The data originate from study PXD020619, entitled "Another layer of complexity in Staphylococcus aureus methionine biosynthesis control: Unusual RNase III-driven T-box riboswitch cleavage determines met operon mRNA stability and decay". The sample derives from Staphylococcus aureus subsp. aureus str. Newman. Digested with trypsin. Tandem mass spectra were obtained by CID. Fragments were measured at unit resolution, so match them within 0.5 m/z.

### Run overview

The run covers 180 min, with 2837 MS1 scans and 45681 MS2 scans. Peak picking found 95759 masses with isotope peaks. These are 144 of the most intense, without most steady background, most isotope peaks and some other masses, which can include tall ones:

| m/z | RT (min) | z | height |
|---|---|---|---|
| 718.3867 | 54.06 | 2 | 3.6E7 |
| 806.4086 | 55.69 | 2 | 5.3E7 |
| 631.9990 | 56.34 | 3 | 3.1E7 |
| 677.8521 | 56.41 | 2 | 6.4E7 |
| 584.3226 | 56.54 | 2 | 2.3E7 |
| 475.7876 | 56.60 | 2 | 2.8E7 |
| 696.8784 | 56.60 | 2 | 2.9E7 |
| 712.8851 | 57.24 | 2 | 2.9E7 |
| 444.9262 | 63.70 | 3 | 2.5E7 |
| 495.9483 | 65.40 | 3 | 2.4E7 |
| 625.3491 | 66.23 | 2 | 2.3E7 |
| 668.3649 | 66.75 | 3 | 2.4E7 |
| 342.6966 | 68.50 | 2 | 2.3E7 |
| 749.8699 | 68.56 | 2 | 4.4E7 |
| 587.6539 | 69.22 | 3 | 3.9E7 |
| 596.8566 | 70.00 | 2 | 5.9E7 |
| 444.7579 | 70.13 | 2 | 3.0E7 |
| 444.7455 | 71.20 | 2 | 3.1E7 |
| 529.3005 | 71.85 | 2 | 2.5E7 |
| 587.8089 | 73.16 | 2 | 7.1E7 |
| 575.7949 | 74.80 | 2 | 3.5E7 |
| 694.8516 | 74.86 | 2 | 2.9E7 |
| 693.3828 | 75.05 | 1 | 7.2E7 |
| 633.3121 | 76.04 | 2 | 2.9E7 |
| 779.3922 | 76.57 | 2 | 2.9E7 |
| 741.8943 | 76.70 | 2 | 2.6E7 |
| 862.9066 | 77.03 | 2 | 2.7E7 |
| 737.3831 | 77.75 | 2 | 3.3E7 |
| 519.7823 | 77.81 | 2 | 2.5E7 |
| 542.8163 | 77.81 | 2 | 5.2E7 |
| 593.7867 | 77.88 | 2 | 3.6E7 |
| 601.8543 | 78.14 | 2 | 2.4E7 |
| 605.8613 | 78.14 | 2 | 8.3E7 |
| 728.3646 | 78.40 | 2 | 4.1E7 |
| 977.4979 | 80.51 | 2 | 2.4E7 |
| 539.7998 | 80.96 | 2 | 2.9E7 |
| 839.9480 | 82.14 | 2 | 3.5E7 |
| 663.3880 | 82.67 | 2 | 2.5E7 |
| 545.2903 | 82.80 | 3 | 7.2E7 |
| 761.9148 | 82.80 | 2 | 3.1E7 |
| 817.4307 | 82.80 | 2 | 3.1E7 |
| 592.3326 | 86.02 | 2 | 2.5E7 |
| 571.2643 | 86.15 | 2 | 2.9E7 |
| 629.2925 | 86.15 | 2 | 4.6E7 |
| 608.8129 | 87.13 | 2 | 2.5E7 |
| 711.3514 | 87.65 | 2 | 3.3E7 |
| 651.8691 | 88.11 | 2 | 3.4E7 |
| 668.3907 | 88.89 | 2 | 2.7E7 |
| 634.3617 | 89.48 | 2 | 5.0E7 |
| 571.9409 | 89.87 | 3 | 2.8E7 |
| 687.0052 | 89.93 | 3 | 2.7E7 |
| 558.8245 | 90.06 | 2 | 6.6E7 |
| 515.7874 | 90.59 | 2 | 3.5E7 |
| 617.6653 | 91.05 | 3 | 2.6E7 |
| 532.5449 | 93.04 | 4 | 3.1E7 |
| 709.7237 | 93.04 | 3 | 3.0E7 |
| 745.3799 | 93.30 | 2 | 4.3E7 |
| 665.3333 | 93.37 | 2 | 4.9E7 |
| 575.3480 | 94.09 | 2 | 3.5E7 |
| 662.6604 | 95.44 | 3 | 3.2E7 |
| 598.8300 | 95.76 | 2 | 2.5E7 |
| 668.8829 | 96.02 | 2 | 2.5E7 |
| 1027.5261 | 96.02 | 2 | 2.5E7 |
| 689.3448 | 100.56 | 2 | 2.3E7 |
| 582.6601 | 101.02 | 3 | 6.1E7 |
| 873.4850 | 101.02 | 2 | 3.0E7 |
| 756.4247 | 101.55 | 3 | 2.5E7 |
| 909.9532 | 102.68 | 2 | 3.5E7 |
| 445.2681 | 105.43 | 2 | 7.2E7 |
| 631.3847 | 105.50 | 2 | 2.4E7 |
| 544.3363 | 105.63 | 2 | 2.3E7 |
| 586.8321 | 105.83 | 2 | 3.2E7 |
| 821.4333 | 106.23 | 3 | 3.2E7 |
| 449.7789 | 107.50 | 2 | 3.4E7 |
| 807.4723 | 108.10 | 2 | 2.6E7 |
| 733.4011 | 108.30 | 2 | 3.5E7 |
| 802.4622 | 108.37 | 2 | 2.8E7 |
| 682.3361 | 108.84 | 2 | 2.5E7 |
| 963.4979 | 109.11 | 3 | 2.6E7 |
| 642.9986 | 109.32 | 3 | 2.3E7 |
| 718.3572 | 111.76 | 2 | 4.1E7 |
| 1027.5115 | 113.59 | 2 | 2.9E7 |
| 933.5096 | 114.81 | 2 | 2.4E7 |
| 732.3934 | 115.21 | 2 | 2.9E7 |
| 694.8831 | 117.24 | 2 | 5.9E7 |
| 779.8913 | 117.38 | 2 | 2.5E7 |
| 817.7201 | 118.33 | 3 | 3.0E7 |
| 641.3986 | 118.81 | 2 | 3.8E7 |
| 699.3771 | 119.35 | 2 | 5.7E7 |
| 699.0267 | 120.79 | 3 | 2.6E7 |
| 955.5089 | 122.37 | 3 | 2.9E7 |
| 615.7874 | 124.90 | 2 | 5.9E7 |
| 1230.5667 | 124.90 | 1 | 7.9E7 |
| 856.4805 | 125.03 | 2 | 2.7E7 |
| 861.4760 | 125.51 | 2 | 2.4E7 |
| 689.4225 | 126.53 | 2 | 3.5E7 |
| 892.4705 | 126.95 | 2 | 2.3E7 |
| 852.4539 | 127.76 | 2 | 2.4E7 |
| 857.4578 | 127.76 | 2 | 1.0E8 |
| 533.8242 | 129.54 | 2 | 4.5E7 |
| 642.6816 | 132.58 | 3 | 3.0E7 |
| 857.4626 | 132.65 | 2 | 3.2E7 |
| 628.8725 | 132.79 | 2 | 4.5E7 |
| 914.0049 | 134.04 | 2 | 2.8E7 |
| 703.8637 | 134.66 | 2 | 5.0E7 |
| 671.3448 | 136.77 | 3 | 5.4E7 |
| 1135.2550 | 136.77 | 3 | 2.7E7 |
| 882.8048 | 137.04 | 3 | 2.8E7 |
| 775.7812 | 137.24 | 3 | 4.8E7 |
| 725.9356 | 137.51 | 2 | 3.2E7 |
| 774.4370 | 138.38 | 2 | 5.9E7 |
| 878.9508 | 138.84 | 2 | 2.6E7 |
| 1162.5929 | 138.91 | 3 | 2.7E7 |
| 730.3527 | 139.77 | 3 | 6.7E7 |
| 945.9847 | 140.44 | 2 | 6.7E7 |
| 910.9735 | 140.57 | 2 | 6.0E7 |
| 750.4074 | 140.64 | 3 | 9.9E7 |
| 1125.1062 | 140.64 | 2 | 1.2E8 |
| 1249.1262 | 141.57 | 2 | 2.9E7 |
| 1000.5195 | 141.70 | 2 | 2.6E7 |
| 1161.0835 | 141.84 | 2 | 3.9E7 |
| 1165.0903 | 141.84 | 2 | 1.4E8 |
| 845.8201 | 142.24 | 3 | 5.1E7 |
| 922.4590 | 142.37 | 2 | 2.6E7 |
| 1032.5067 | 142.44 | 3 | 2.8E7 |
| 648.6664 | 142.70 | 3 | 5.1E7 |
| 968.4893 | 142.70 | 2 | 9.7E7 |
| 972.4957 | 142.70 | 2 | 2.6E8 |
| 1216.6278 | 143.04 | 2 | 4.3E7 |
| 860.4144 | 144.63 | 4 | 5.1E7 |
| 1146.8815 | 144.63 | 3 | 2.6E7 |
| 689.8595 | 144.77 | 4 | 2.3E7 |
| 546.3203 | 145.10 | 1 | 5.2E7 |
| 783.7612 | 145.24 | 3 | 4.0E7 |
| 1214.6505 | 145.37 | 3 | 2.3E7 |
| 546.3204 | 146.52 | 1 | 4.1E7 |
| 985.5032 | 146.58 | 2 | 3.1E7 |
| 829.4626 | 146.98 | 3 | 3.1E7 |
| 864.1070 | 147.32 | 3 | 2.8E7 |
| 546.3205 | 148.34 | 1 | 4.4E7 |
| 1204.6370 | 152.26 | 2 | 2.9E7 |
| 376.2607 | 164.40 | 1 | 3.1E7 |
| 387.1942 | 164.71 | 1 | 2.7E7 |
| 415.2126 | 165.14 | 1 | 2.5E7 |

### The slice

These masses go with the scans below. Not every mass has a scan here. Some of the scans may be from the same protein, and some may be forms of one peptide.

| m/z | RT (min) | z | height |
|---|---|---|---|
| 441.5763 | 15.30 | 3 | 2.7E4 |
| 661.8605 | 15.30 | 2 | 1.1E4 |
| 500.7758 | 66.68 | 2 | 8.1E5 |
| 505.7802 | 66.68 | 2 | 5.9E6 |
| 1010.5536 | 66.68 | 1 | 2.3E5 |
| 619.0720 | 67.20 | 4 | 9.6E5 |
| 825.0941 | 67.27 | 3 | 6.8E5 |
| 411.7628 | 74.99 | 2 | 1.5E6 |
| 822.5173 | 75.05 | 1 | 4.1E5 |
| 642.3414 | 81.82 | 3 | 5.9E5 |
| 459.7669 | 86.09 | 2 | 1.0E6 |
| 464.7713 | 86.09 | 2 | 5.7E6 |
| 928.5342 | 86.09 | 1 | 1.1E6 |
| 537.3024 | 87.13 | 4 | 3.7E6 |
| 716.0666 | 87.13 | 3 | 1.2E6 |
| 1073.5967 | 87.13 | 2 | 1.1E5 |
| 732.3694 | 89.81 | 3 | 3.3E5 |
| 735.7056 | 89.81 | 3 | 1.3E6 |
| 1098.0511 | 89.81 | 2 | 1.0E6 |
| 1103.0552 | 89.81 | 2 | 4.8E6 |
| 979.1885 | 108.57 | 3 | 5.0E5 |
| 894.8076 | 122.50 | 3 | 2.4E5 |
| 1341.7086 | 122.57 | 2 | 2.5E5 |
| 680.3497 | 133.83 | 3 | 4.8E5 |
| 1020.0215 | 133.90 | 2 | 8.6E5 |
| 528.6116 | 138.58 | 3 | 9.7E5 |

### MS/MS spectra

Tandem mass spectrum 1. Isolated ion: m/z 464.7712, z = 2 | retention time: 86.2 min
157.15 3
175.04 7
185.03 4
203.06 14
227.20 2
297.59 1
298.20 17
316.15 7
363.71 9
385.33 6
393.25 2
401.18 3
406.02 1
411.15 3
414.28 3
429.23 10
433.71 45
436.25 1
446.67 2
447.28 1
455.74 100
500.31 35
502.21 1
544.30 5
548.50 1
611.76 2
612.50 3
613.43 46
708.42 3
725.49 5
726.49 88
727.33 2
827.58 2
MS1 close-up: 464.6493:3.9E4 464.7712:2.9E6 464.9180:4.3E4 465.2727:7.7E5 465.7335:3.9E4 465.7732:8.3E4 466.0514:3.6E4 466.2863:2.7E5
Suggested sequence: TTLLDSIR(+10)
Conf.: 99%
Lower-ranked matches: none
Assignments:
175.04  a2
203.06  b2
298.20  y2 or b3-H2O
316.15  b3
363.71  y6²⁺
385.33  y3
401.18  a4
411.15  b4-H2O
414.28  y7²⁺
429.23  b4
455.74  p-H2O²⁺
500.31  y4
544.30  b5
613.43  y5
708.42  y6-H2O
726.49  y6
727.33  y6 isotope

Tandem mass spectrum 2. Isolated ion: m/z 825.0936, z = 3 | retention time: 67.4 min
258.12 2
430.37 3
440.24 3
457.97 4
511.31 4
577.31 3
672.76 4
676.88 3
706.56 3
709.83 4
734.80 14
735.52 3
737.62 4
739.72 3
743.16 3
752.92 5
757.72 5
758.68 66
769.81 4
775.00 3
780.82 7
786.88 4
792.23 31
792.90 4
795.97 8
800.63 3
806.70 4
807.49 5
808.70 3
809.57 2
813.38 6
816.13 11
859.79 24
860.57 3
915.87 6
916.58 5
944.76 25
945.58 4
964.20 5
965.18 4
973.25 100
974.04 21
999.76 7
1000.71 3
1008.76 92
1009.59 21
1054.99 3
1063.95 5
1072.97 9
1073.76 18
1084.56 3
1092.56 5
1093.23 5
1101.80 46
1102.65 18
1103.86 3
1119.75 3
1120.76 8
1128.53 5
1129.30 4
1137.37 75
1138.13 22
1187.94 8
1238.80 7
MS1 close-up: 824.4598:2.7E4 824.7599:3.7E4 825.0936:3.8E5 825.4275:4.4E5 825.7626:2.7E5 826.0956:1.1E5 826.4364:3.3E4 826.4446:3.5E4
Suggested sequence: VTAGEAGGITQHIGAYQIENDGK(+8)K(+8)
Conf.: 99%
Lower-ranked matches: none
Assignments:
440.24  b5-H2O
511.31  b6-H2O
577.31  y5
706.56  y6
734.80  y21³⁺
758.68  y22³⁺
792.23  y23³⁺
859.79  y15²⁺
944.76  y17²⁺
973.25  y18²⁺
1008.76  y19²⁺
1072.97  y20²⁺
1101.80  y21²⁺
1137.37  y22²⁺
1238.80  y11

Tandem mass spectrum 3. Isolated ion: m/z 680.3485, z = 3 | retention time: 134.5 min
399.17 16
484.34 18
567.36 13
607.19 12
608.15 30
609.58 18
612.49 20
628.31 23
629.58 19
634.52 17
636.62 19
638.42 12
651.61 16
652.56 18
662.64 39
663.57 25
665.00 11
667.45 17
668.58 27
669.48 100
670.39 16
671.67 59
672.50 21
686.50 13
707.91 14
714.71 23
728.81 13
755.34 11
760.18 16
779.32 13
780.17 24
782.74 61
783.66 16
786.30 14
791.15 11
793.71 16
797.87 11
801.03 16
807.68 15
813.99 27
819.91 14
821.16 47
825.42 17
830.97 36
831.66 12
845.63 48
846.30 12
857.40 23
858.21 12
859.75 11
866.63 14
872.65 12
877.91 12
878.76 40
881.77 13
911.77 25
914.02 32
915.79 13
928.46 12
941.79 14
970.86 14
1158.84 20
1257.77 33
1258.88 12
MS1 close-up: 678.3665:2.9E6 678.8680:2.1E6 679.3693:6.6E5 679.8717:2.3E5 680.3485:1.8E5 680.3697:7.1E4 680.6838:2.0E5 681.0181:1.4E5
Suggested sequence: GLLDPEFEEQVIGQAEVR(+10)
Conf.: 99%
Lower-ranked matches: none
Assignments:
484.34  y4
612.49  y5
629.58  b11²⁺
634.52  y11²⁺
669.48  y6
670.39  y6 isotope
707.91  y12²⁺
714.71  b13²⁺
782.74  y7
783.66  y7 isotope
813.99  b15²⁺
821.16  y14²⁺
878.76  y15²⁺ or b16²⁺
881.77  y8
1257.77  b11
1258.88  b11 isotope

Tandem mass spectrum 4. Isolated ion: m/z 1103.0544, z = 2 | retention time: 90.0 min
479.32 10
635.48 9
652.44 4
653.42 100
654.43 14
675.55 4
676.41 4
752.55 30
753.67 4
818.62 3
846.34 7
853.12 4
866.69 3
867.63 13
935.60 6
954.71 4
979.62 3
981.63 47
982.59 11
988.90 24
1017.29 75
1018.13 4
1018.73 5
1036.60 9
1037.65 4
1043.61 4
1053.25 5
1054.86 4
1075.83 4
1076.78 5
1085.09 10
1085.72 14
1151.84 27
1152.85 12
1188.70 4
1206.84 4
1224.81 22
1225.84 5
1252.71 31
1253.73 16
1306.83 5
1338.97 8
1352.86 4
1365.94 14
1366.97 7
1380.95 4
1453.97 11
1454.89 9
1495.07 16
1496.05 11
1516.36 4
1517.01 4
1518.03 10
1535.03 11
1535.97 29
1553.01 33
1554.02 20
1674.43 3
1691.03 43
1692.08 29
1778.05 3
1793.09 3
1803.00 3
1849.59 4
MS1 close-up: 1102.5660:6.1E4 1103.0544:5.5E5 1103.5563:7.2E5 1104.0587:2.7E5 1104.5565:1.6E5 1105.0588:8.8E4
Suggested sequence: TAGPSTPVEITGINDVPQAGDR(+10)
Conf.: 99%
Lower-ranked matches: none
Assignments:
635.48  y6-H2O
653.42  y6
654.43  y6 isotope
752.55  y7
753.67  y7 isotope
846.34  y16²⁺
867.63  y8
935.60  b10-H2O
981.63  y9
982.59  y9 isotope
988.90  y19²⁺
1017.29  y20²⁺
1036.60  b11-H2O
1037.65  b11-H2O isotope
1054.86  b11
1076.78  y10-H2O
1151.84  y11
1152.85  y11 isotope
1206.84  b13-H2O
1224.81  b13
1225.84  b13 isotope
1252.71  y12
1253.73  y12 isotope
1338.97  b14
1365.94  y13
1366.97  y13 isotope
1453.97  b15
1454.89  b15 isotope
1495.07  y14
1496.05  y14 isotope
1535.03  b16-H2O
1535.97  b16-NH3
1553.01  b16
1554.02  b16 isotope
1691.03  y16
1692.08  y16 isotope
1778.05  b18

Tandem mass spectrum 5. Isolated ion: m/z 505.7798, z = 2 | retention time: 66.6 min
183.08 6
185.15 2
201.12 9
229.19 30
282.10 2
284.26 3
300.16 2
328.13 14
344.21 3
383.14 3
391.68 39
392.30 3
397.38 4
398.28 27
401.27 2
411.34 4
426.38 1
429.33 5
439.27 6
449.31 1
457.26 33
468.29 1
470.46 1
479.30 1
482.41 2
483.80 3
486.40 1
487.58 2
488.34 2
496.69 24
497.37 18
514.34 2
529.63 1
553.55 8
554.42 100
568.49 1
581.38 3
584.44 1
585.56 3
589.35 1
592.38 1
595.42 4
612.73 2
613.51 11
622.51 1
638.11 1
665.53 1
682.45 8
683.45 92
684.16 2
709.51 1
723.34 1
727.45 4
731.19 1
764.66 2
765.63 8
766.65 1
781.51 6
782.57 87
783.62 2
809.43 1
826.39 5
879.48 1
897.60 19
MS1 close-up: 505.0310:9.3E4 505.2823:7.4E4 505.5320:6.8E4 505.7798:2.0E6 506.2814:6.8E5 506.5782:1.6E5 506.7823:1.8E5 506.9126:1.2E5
Suggested sequence: IDVEGVNVR(+10)
Conf.: 99%
Lower-ranked matches: none
Assignments:
185.15  y1
201.12  a2
229.19  b2
284.26  y2
328.13  b3
391.68  y7²⁺
398.28  y3
429.33  a4
439.27  b4-H2O
457.26  b4
496.69  p-H2O²⁺
497.37  y4
514.34  b5
554.42  y5
595.42  b6-H2O
613.51  b6
683.45  y6
727.45  b7
782.57  y7
783.62  y7 isotope
826.39  b8
897.60  y8

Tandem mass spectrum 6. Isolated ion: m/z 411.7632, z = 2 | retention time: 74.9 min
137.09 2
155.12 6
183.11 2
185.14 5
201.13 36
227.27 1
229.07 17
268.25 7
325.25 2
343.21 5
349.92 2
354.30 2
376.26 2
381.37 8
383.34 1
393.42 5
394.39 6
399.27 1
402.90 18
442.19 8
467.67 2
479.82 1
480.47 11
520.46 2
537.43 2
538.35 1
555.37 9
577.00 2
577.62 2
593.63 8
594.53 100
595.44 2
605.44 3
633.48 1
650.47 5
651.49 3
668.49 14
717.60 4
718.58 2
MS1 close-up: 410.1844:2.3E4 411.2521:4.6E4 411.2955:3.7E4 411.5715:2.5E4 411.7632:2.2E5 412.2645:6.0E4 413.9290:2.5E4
Suggested sequence: DLNVIIK(+8)
Conf.: 99%
Lower-ranked matches: none
Assignments:
137.09  y1-H2O
155.12  y1
201.13  a2
229.07  b2
268.25  y2
325.25  b3-H2O
343.21  b3
354.30  y6²⁺
381.37  y3
402.90  p-H2O²⁺
442.19  b4
480.47  y4
555.37  b5
594.53  y5
595.44  y5 isotope
650.47  b6-H2O
668.49  b6

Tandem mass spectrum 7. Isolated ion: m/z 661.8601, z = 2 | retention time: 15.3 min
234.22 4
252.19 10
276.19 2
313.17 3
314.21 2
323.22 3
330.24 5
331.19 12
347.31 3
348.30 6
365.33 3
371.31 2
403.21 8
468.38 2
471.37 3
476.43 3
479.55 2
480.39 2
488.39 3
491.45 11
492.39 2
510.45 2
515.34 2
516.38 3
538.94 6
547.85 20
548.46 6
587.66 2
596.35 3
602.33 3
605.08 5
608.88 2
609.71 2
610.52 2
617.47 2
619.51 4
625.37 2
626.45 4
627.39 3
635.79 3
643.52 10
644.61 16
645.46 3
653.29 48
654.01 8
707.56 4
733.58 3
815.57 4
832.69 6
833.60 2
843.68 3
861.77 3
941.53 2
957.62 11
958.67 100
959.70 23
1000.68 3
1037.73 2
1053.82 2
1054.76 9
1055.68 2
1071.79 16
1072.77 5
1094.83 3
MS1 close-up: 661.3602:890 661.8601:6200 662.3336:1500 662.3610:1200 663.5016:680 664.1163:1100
Suggested sequence: NNK(+8)PQNQPAAPK(+8)
Conf.: 99%
Lower-ranked matches: none
Assignments:
234.22  y2-H2O
252.19  y2
323.22  y3
347.31  b3-H2O
348.30  b3-NH3
365.33  b3
491.45  y5
492.39  y5 isotope
547.85  y10²⁺
605.08  y11²⁺
619.51  y6
653.29  p-H2O²⁺
733.58  y7
815.57  b7-NH3
832.69  b7
833.60  b7 isotope
941.53  y9-NH3
958.67  y9
959.70  y9 isotope
1000.68  b9
1054.76  b10-NH3
1055.68  b10-NH3 isotope
1071.79  b10
1072.77  b10 isotope
1094.83  y10

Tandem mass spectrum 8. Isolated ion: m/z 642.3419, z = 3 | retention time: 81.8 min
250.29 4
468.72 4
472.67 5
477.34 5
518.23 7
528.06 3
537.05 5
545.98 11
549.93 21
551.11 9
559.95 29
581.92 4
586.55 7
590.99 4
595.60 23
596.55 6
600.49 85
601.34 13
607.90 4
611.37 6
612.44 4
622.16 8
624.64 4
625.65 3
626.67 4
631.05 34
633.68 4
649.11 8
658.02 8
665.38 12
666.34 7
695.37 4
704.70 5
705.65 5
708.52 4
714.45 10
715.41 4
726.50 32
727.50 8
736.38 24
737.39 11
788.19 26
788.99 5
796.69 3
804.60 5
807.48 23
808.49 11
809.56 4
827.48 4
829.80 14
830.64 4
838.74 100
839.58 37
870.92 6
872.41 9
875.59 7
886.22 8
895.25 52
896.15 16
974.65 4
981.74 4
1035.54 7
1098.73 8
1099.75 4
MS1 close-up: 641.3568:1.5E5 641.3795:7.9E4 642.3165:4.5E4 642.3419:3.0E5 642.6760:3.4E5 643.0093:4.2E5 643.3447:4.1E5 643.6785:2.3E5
Suggested sequence: K(+8)ITFLDTPGHAAFTTMR(+10)
Conf.: 99%
Lower-ranked matches: none
Assignments:
250.29  b2
518.23  y4
549.93  y10²⁺
559.95  b10²⁺
595.60  b11²⁺
600.49  y11²⁺
611.37  b5
631.05  b12²⁺
658.02  y12²⁺
665.38  y5
666.34  y5 isotope
708.52  b6-H2O
714.45  y13²⁺
726.50  b6
727.50  b6 isotope
736.38  y6
737.39  y6 isotope
788.19  y14²⁺
807.48  y7
808.49  y7 isotope
827.48  b7
838.74  y15²⁺
870.92  b16²⁺
895.25  y16²⁺
981.74  b9
1098.73  y10
1099.75  y10 isotope

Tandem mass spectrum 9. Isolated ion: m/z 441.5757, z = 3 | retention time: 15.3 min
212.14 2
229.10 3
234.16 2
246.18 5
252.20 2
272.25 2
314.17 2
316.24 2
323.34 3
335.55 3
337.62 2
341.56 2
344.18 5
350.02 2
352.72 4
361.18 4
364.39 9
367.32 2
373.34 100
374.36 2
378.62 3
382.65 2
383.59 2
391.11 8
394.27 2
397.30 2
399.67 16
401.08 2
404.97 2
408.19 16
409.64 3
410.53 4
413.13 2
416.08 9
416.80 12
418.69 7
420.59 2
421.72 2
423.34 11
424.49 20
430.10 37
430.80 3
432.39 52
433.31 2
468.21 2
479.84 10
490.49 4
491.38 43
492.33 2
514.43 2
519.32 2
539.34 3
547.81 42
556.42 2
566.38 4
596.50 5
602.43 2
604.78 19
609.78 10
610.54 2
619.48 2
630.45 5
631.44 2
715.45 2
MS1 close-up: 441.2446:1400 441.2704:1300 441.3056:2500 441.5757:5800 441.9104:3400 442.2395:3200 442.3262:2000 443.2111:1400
Same neutral mass as scan 7, in a different charge state and at about the same time. The peaks in common include that scan's y2, y3, y5, y6, y10²⁺ and y11²⁺.
Suggested sequence: NNK(+8)PQNQPAAPK(+8)
Conf.: 99%
Lower-ranked matches: none
Assignments:
229.10  b2
252.20  y2
323.34  y3
394.27  y4
408.19  b7-NH3²⁺ or b7-H2O²⁺
416.80  b7²⁺
479.84  y9²⁺
491.38  y5
492.33  y5 isotope
547.81  y10²⁺
604.78  y11²⁺
619.48  y6

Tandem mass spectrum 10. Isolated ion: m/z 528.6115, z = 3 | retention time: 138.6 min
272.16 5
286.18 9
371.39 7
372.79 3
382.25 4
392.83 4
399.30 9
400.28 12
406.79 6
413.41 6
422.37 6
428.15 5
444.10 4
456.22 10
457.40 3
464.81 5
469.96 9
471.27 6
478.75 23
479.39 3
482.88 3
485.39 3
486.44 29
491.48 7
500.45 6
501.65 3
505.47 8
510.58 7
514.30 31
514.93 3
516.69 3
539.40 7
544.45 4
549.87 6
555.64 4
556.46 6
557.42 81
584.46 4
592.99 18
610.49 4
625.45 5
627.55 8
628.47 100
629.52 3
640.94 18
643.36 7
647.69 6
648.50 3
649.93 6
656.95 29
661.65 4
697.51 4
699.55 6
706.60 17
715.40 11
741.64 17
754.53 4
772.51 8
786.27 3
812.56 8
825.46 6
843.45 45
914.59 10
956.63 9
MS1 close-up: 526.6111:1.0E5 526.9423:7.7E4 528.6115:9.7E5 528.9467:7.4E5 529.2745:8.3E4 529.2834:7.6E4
Suggested sequence: GDVQGSVEALAASLMK(+8)
Conf.: 99%
Lower-ranked matches: none
Assignments:
272.16  b3
286.18  y2
399.30  y3
400.28  b4
406.79  y8²⁺
469.96  b10-H2O²⁺
478.75  b10²⁺
486.44  y4
514.30  b11²⁺
539.40  y5-H2O
544.45  b6
549.87  b12²⁺
557.42  y5
592.99  y12²⁺
628.47  y6
629.52  y6 isotope
640.94  b14-H2O²⁺
643.36  b7
649.93  b14²⁺
656.95  y13²⁺
706.60  y14²⁺ or b15-H2O²⁺
715.40  b15²⁺
741.64  y7
772.51  b8
812.56  y8
825.46  b9-H2O
843.45  b9
956.63  b10

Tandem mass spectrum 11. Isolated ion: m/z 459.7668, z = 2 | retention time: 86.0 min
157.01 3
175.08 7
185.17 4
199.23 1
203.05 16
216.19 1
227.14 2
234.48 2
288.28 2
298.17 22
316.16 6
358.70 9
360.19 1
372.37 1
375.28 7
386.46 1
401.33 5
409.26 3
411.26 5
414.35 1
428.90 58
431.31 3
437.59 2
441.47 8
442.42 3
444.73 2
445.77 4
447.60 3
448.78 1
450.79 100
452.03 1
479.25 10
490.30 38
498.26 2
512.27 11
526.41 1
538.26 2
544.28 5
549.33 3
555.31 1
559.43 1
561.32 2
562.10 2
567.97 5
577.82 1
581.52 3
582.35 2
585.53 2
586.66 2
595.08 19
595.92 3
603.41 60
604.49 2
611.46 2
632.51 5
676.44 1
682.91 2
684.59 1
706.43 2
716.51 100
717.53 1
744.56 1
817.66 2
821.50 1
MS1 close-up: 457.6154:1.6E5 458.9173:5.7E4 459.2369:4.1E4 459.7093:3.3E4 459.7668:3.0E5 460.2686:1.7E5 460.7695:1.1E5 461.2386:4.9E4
Against scan 1, the neutral mass is about 10.01 Da lighter. Shared peaks include that scan's b2, b3 and b5. Shifted by that mass, divided by the ion's charge: scan 1's y3 to 375.28, y4 to 490.30, y5 to 603.41, y6 to 716.51, y6²⁺ to 358.70.
Suggested sequence: TTLLDSIR
Conf.: 99%
Lower-ranked matches: none
Assignments:
157.01  y1-H2O
185.17  b2-H2O
203.05  b2
298.17  b3-H2O
316.16  b3
358.70  y6²⁺
375.28  y3
409.26  y7²⁺
411.26  b4-H2O
450.79  p-H2O²⁺
490.30  y4
544.28  b5
603.41  y5
604.49  y5 isotope
716.51  y6
717.53  y6 isotope

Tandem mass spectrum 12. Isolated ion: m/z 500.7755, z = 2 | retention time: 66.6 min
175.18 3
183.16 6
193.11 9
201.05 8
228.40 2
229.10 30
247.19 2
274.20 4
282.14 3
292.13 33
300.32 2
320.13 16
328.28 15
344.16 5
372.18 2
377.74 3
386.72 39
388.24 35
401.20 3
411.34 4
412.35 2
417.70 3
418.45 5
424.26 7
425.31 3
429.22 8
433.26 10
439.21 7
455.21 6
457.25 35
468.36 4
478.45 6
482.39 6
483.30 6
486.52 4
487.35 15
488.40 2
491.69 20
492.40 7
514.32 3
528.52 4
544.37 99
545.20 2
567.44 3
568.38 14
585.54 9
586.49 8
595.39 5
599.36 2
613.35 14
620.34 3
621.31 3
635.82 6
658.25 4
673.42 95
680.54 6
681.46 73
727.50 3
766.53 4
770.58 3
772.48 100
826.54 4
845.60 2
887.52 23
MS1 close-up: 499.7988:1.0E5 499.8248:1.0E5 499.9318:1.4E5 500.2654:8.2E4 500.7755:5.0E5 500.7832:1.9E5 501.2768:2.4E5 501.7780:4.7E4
Relative to scan 5, this peptide measures about 10.01 Da lighter. Recurring here: that scan's b2, b3, b4, b5, b6, b7 and b8. Moved by the same mass: that scan's y1 to 175.18, y2 to 274.20, y3 to 388.24, y4 to 487.35, y5 to 544.37.
Suggested sequence: IDVEGVNVR
Conf.: 99%
Lower-ranked matches: none
Assignments:
175.18  y1
229.10  b2
274.20  y2
300.32  a3
328.28  b3
386.72  y7²⁺
388.24  y3
439.21  b4-H2O
457.25  b4
487.35  y4
488.40  y4 isotope
491.69  p-H2O²⁺
514.32  b5
544.37  y5
545.20  y5 isotope
595.39  b6-H2O
613.35  b6
673.42  y6
727.50  b7
772.48  y7
826.54  b8
887.52  y8

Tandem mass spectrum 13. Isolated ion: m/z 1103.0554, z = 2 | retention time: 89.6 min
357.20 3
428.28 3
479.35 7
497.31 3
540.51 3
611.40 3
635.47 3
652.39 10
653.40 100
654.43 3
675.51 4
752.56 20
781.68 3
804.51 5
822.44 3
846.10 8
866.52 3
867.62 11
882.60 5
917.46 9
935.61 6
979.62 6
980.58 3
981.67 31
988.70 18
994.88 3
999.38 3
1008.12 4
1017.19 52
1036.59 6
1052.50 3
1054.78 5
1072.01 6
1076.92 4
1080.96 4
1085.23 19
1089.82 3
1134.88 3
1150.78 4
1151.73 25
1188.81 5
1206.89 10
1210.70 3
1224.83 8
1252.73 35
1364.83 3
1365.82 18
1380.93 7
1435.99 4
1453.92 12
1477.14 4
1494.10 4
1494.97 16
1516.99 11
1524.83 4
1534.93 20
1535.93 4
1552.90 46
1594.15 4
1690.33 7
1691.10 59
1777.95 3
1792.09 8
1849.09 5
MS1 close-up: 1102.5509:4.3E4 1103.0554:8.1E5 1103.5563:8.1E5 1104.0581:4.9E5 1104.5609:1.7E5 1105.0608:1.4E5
Same precursor as scan 4 and at about the same time. The peaks in common include scan 4's y11, y12, y13, y14, y16, y16²⁺, y19²⁺ and y20²⁺.
Suggested sequence: TAGPSTPVEITGINDVPQAGDR(+10)
Conf.: 99%
Lower-ranked matches: none
Assignments:
357.20  y3
428.28  y4
497.31  b6-H2O
635.47  y6-H2O
653.40  y6
654.43  y6 isotope
752.56  y7
822.44  b9-H2O
846.10  y16²⁺
867.62  y8
935.61  b10-H2O
979.62  y19-H2O²⁺
981.67  y9
988.70  y19²⁺
1017.19  y20²⁺
1054.78  b11
1151.73  y11
1206.89  b13-H2O
1224.83  b13
1252.73  y12
1365.82  y13
1435.99  b15-H2O
1453.92  b15
1494.97  y14
1534.93  b16-H2O
1552.90  b16
1691.10  y16
1777.95  b18
1792.09  y17
1849.09  b19

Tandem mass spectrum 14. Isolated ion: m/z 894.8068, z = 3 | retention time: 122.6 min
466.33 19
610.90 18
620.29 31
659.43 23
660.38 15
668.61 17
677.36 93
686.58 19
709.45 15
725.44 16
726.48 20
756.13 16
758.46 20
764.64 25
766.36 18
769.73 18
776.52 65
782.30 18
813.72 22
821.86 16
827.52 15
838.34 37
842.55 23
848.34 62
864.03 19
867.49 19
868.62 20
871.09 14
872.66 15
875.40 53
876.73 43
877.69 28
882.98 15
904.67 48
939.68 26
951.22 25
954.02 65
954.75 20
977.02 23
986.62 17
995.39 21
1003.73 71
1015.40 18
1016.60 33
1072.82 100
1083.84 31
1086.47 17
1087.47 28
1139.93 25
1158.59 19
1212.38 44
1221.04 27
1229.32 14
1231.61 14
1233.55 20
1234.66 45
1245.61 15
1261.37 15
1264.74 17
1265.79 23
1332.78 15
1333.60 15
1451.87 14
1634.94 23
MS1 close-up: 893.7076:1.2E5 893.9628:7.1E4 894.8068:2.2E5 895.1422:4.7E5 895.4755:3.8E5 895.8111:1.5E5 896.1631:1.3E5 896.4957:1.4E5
Suggested sequence: GPSASLLVQNGTLNVGDAIVVGNTYGR(+10)
Conf.: 90%
Lower-ranked matches: none
Assignments:
610.90  b13-H2O²⁺
620.29  y5
677.36  y6
725.44  b8
726.48  b15²⁺
758.46  y7-H2O
776.52  y7
848.34  b18²⁺
875.40  y8
904.67  b19²⁺
954.02  b20²⁺
1003.73  b21²⁺
1139.93  b24²⁺
1212.38  b25-H2O²⁺ or y24-H2O²⁺
1221.04  y24²⁺ or b25²⁺
1231.61  y12
1264.74  y25²⁺
1451.87  b15

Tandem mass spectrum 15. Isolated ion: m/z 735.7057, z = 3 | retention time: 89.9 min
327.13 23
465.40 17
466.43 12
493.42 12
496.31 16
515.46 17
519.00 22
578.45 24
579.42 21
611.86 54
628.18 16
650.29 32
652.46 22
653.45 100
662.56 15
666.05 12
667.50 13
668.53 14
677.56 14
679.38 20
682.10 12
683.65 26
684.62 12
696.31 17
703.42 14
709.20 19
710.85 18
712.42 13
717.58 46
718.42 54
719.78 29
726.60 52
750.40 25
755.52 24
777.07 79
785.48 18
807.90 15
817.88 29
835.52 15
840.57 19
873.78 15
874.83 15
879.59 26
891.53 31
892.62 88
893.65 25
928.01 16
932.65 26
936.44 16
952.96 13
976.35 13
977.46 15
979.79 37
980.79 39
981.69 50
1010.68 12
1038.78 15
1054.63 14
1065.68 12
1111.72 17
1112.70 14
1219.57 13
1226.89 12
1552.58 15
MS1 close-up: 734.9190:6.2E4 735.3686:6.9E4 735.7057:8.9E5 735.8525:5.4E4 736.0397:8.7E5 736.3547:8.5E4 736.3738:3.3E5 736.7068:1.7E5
Same neutral mass as scan 13, at another charge and at about the same time. Recurring here: that scan's b11, y6 and y9.
Suggested sequence: TAGPSTPVEITGINDVPQAGDR(+10)
Conf.: 60%
Lower-ranked matches: none of these (40%)
Assignments:
327.13  b4
515.46  b6
519.00  b11-H2O²⁺
653.45  y6
683.65  y13²⁺
718.42  b15-H2O²⁺
777.07  b16²⁺
840.57  b9
981.69  y9
1054.63  b11
1111.72  b12
1112.70  b12 isotope

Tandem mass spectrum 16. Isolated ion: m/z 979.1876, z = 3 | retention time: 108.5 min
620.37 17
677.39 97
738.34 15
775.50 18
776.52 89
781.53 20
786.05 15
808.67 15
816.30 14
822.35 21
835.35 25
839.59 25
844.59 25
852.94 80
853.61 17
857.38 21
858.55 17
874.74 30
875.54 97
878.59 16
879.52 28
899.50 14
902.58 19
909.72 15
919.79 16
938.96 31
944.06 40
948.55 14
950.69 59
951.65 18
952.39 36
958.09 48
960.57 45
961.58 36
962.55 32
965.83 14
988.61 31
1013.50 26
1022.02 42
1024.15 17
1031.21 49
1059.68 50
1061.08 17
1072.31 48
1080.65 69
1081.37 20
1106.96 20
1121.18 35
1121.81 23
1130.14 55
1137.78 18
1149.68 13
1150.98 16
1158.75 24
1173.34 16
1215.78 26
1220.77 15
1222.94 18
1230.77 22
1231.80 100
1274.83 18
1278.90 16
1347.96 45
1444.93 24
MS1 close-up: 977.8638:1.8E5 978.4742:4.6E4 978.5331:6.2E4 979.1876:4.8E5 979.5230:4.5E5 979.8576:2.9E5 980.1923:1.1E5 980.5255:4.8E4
Against scan 14, this peptide measures about 253.14 Da heavier. Recurring here: scan 14's y5, y6, y7, y8 and y12. Shifted by that mass, divided by the ion's charge: that scan's b15²⁺ to 852.94 (b17²⁺ here), b19²⁺ to 1031.21 (b21²⁺ here), b20²⁺ to 1080.65 (b22²⁺ here), b21²⁺ to 1130.14 (b23²⁺ here).
Suggested sequence: SR(+10)GPSASLLVQNGTLNVGDAIVVGNTYGR(+10)
Conf.: 90%
Lower-ranked matches: none
Assignments:
620.37  y5
677.39  y6
776.52  y7
852.94  b17²⁺
875.54  y8
879.52  b9
938.96  b19²⁺
960.57  b10-H2O
988.61  y9
1031.21  b21²⁺
1059.68  y10
1080.65  b22²⁺
1121.18  b23-H2O²⁺
1130.14  b23²⁺
1149.68  b24-H2O²⁺
1158.75  b24²⁺
1215.78  b25²⁺
1220.77  b12
1231.80  y12
1347.96  b27²⁺
1444.93  y14

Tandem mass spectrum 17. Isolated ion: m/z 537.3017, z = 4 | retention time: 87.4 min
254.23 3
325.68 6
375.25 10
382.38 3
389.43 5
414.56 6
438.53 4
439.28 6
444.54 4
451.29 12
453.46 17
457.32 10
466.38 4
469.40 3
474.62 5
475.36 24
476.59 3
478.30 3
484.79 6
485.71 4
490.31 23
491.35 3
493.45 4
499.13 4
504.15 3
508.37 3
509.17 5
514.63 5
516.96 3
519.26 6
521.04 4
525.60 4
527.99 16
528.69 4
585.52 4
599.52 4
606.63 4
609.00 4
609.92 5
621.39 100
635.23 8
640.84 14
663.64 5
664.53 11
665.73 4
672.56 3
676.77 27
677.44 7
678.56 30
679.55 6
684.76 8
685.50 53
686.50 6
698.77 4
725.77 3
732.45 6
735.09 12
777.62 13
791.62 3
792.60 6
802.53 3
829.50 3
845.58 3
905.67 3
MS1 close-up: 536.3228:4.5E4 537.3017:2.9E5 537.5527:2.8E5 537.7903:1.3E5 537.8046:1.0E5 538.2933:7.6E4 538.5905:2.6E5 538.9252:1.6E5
Suggested sequence: IIR(+10)DGIVQYEGELDTLK(+8)R(+10)
Conf.: 99%
Lower-ranked matches: none
Assignments:
375.25  b3-H2O
453.46  b8²⁺
457.32  y11³⁺
475.36  y8²⁺
490.31  b4-H2O or y12³⁺
508.37  b4
527.99  y13³⁺
621.39  y10²⁺
640.84  y16³⁺
678.56  b6 or y17³⁺
685.50  y11²⁺
735.09  y12²⁺
777.62  b7
905.67  b8

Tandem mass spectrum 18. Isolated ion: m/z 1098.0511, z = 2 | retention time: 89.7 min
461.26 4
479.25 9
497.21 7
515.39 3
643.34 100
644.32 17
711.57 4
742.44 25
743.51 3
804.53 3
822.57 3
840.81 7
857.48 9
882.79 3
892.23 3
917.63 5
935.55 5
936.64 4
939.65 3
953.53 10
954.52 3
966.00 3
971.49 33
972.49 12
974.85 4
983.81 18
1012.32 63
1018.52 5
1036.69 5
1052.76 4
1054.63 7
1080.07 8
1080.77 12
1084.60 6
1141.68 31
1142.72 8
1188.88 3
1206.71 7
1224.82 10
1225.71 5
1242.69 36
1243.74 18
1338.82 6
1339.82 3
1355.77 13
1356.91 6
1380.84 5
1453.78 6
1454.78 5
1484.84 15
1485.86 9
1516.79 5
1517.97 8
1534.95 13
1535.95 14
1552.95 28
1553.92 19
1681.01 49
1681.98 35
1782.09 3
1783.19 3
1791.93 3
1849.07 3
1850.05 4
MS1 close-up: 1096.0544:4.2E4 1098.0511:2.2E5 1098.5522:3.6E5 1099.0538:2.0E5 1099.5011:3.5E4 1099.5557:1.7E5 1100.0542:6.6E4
Compared with scan 4, this peptide measures about 10.01 Da lighter. The peaks in common include that scan's b11, b13, b15 and b16. Shifted by that mass: scan 4's y6 to 643.34, y7 to 742.44, y8 to 857.48, y9 to 971.49, y11 to 1141.68.
Suggested sequence: TAGPSTPVEITGINDVPQAGDR
Conf.: 99%
Lower-ranked matches: none
Assignments:
497.21  b6-H2O
515.39  b6
643.34  y6
644.32  y6 isotope
711.57  b8
742.44  y7
743.51  y7 isotope
822.57  b9-H2O
857.48  y8
935.55  b10-H2O
953.53  b10
971.49  y9
972.49  y9 isotope
983.81  y19²⁺
1012.32  y20²⁺
1036.69  b11-H2O
1054.63  b11
1084.60  y10
1141.68  y11
1142.72  y11 isotope
1206.71  b13-H2O
1224.82  b13
1242.69  y12
1243.74  y12 isotope
1355.77  y13
1356.91  y13 isotope
1453.78  b15
1454.78  b15 isotope
1484.84  y14
1485.86  y14 isotope
1534.95  b16-H2O
1535.95  b16-NH3
1552.95  b16
1553.92  b16 isotope
1681.01  y16
1681.98  y16 isotope
1782.09  y17
1783.19  y17 isotope
1849.07  b19
1850.05  b19 isotope

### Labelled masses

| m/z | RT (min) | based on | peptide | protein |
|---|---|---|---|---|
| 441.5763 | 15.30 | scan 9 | NNK(+8)PQNQPAAPK(+8) | infB |
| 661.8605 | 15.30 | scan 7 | NNK(+8)PQNQPAAPK(+8) | infB |
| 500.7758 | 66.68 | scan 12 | IDVEGVNVR | infB |
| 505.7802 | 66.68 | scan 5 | IDVEGVNVR(+10) | infB |
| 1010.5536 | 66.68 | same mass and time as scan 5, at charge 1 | IDVEGVNVR(+10) | infB |
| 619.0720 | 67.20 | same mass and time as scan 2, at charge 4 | VTAGEAGGITQHIGAYQIENDGK(+8)K(+8) | infB |
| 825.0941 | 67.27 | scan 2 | VTAGEAGGITQHIGAYQIENDGK(+8)K(+8) | infB |
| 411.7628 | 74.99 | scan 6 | DLNVIIK(+8) | infB |
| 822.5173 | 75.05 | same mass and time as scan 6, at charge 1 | DLNVIIK(+8) | infB |
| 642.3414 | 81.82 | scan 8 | K(+8)ITFLDTPGHAAFTTMR(+10) | infB |
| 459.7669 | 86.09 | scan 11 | TTLLDSIR | infB |
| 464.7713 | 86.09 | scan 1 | TTLLDSIR(+10) | infB |
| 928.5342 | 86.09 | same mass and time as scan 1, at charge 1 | TTLLDSIR(+10) | infB |
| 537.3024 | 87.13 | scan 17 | IIR(+10)DGIVQYEGELDTLK(+8)R(+10) | infB |
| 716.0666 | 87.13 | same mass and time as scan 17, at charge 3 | IIR(+10)DGIVQYEGELDTLK(+8)R(+10) | infB |
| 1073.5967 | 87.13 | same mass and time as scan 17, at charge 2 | IIR(+10)DGIVQYEGELDTLK(+8)R(+10) | infB |
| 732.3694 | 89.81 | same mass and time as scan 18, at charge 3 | TAGPSTPVEITGINDVPQAGDR | infB |
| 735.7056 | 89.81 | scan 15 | TAGPSTPVEITGINDVPQAGDR(+10) (uncertain) | infB, if the peptide is right |
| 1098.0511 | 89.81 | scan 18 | TAGPSTPVEITGINDVPQAGDR | infB |
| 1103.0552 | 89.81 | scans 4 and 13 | TAGPSTPVEITGINDVPQAGDR(+10) | infB |
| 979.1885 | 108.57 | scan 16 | SR(+10)GPSASLLVQNGTLNVGDAIVVGNTYGR(+10) | infB |
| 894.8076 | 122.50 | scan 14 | GPSASLLVQNGTLNVGDAIVVGNTYGR(+10) | infB |
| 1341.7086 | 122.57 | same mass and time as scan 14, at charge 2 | GPSASLLVQNGTLNVGDAIVVGNTYGR(+10) | infB |
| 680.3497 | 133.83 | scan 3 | GLLDPEFEEQVIGQAEVR(+10) | infB |
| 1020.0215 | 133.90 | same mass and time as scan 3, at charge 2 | GLLDPEFEEQVIGQAEVR(+10) | infB |
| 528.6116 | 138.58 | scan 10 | GDVQGSVEALAASLMK(+8) | infB |

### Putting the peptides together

- Scans 1, 2, 3, 4, 5, 6, 7, 8, 9, 10, 11, 12, 13, 14, 16, 17 and 18: 12 peptides of Translation initiation factor IF-2 (infB, A6QGG8). These scans cover residues 109-120, 223-230, 234-273, 395-423, 437-458, 506-537, 602-619 and 648-665 of its 705 residues. Scan 15 may belong here too.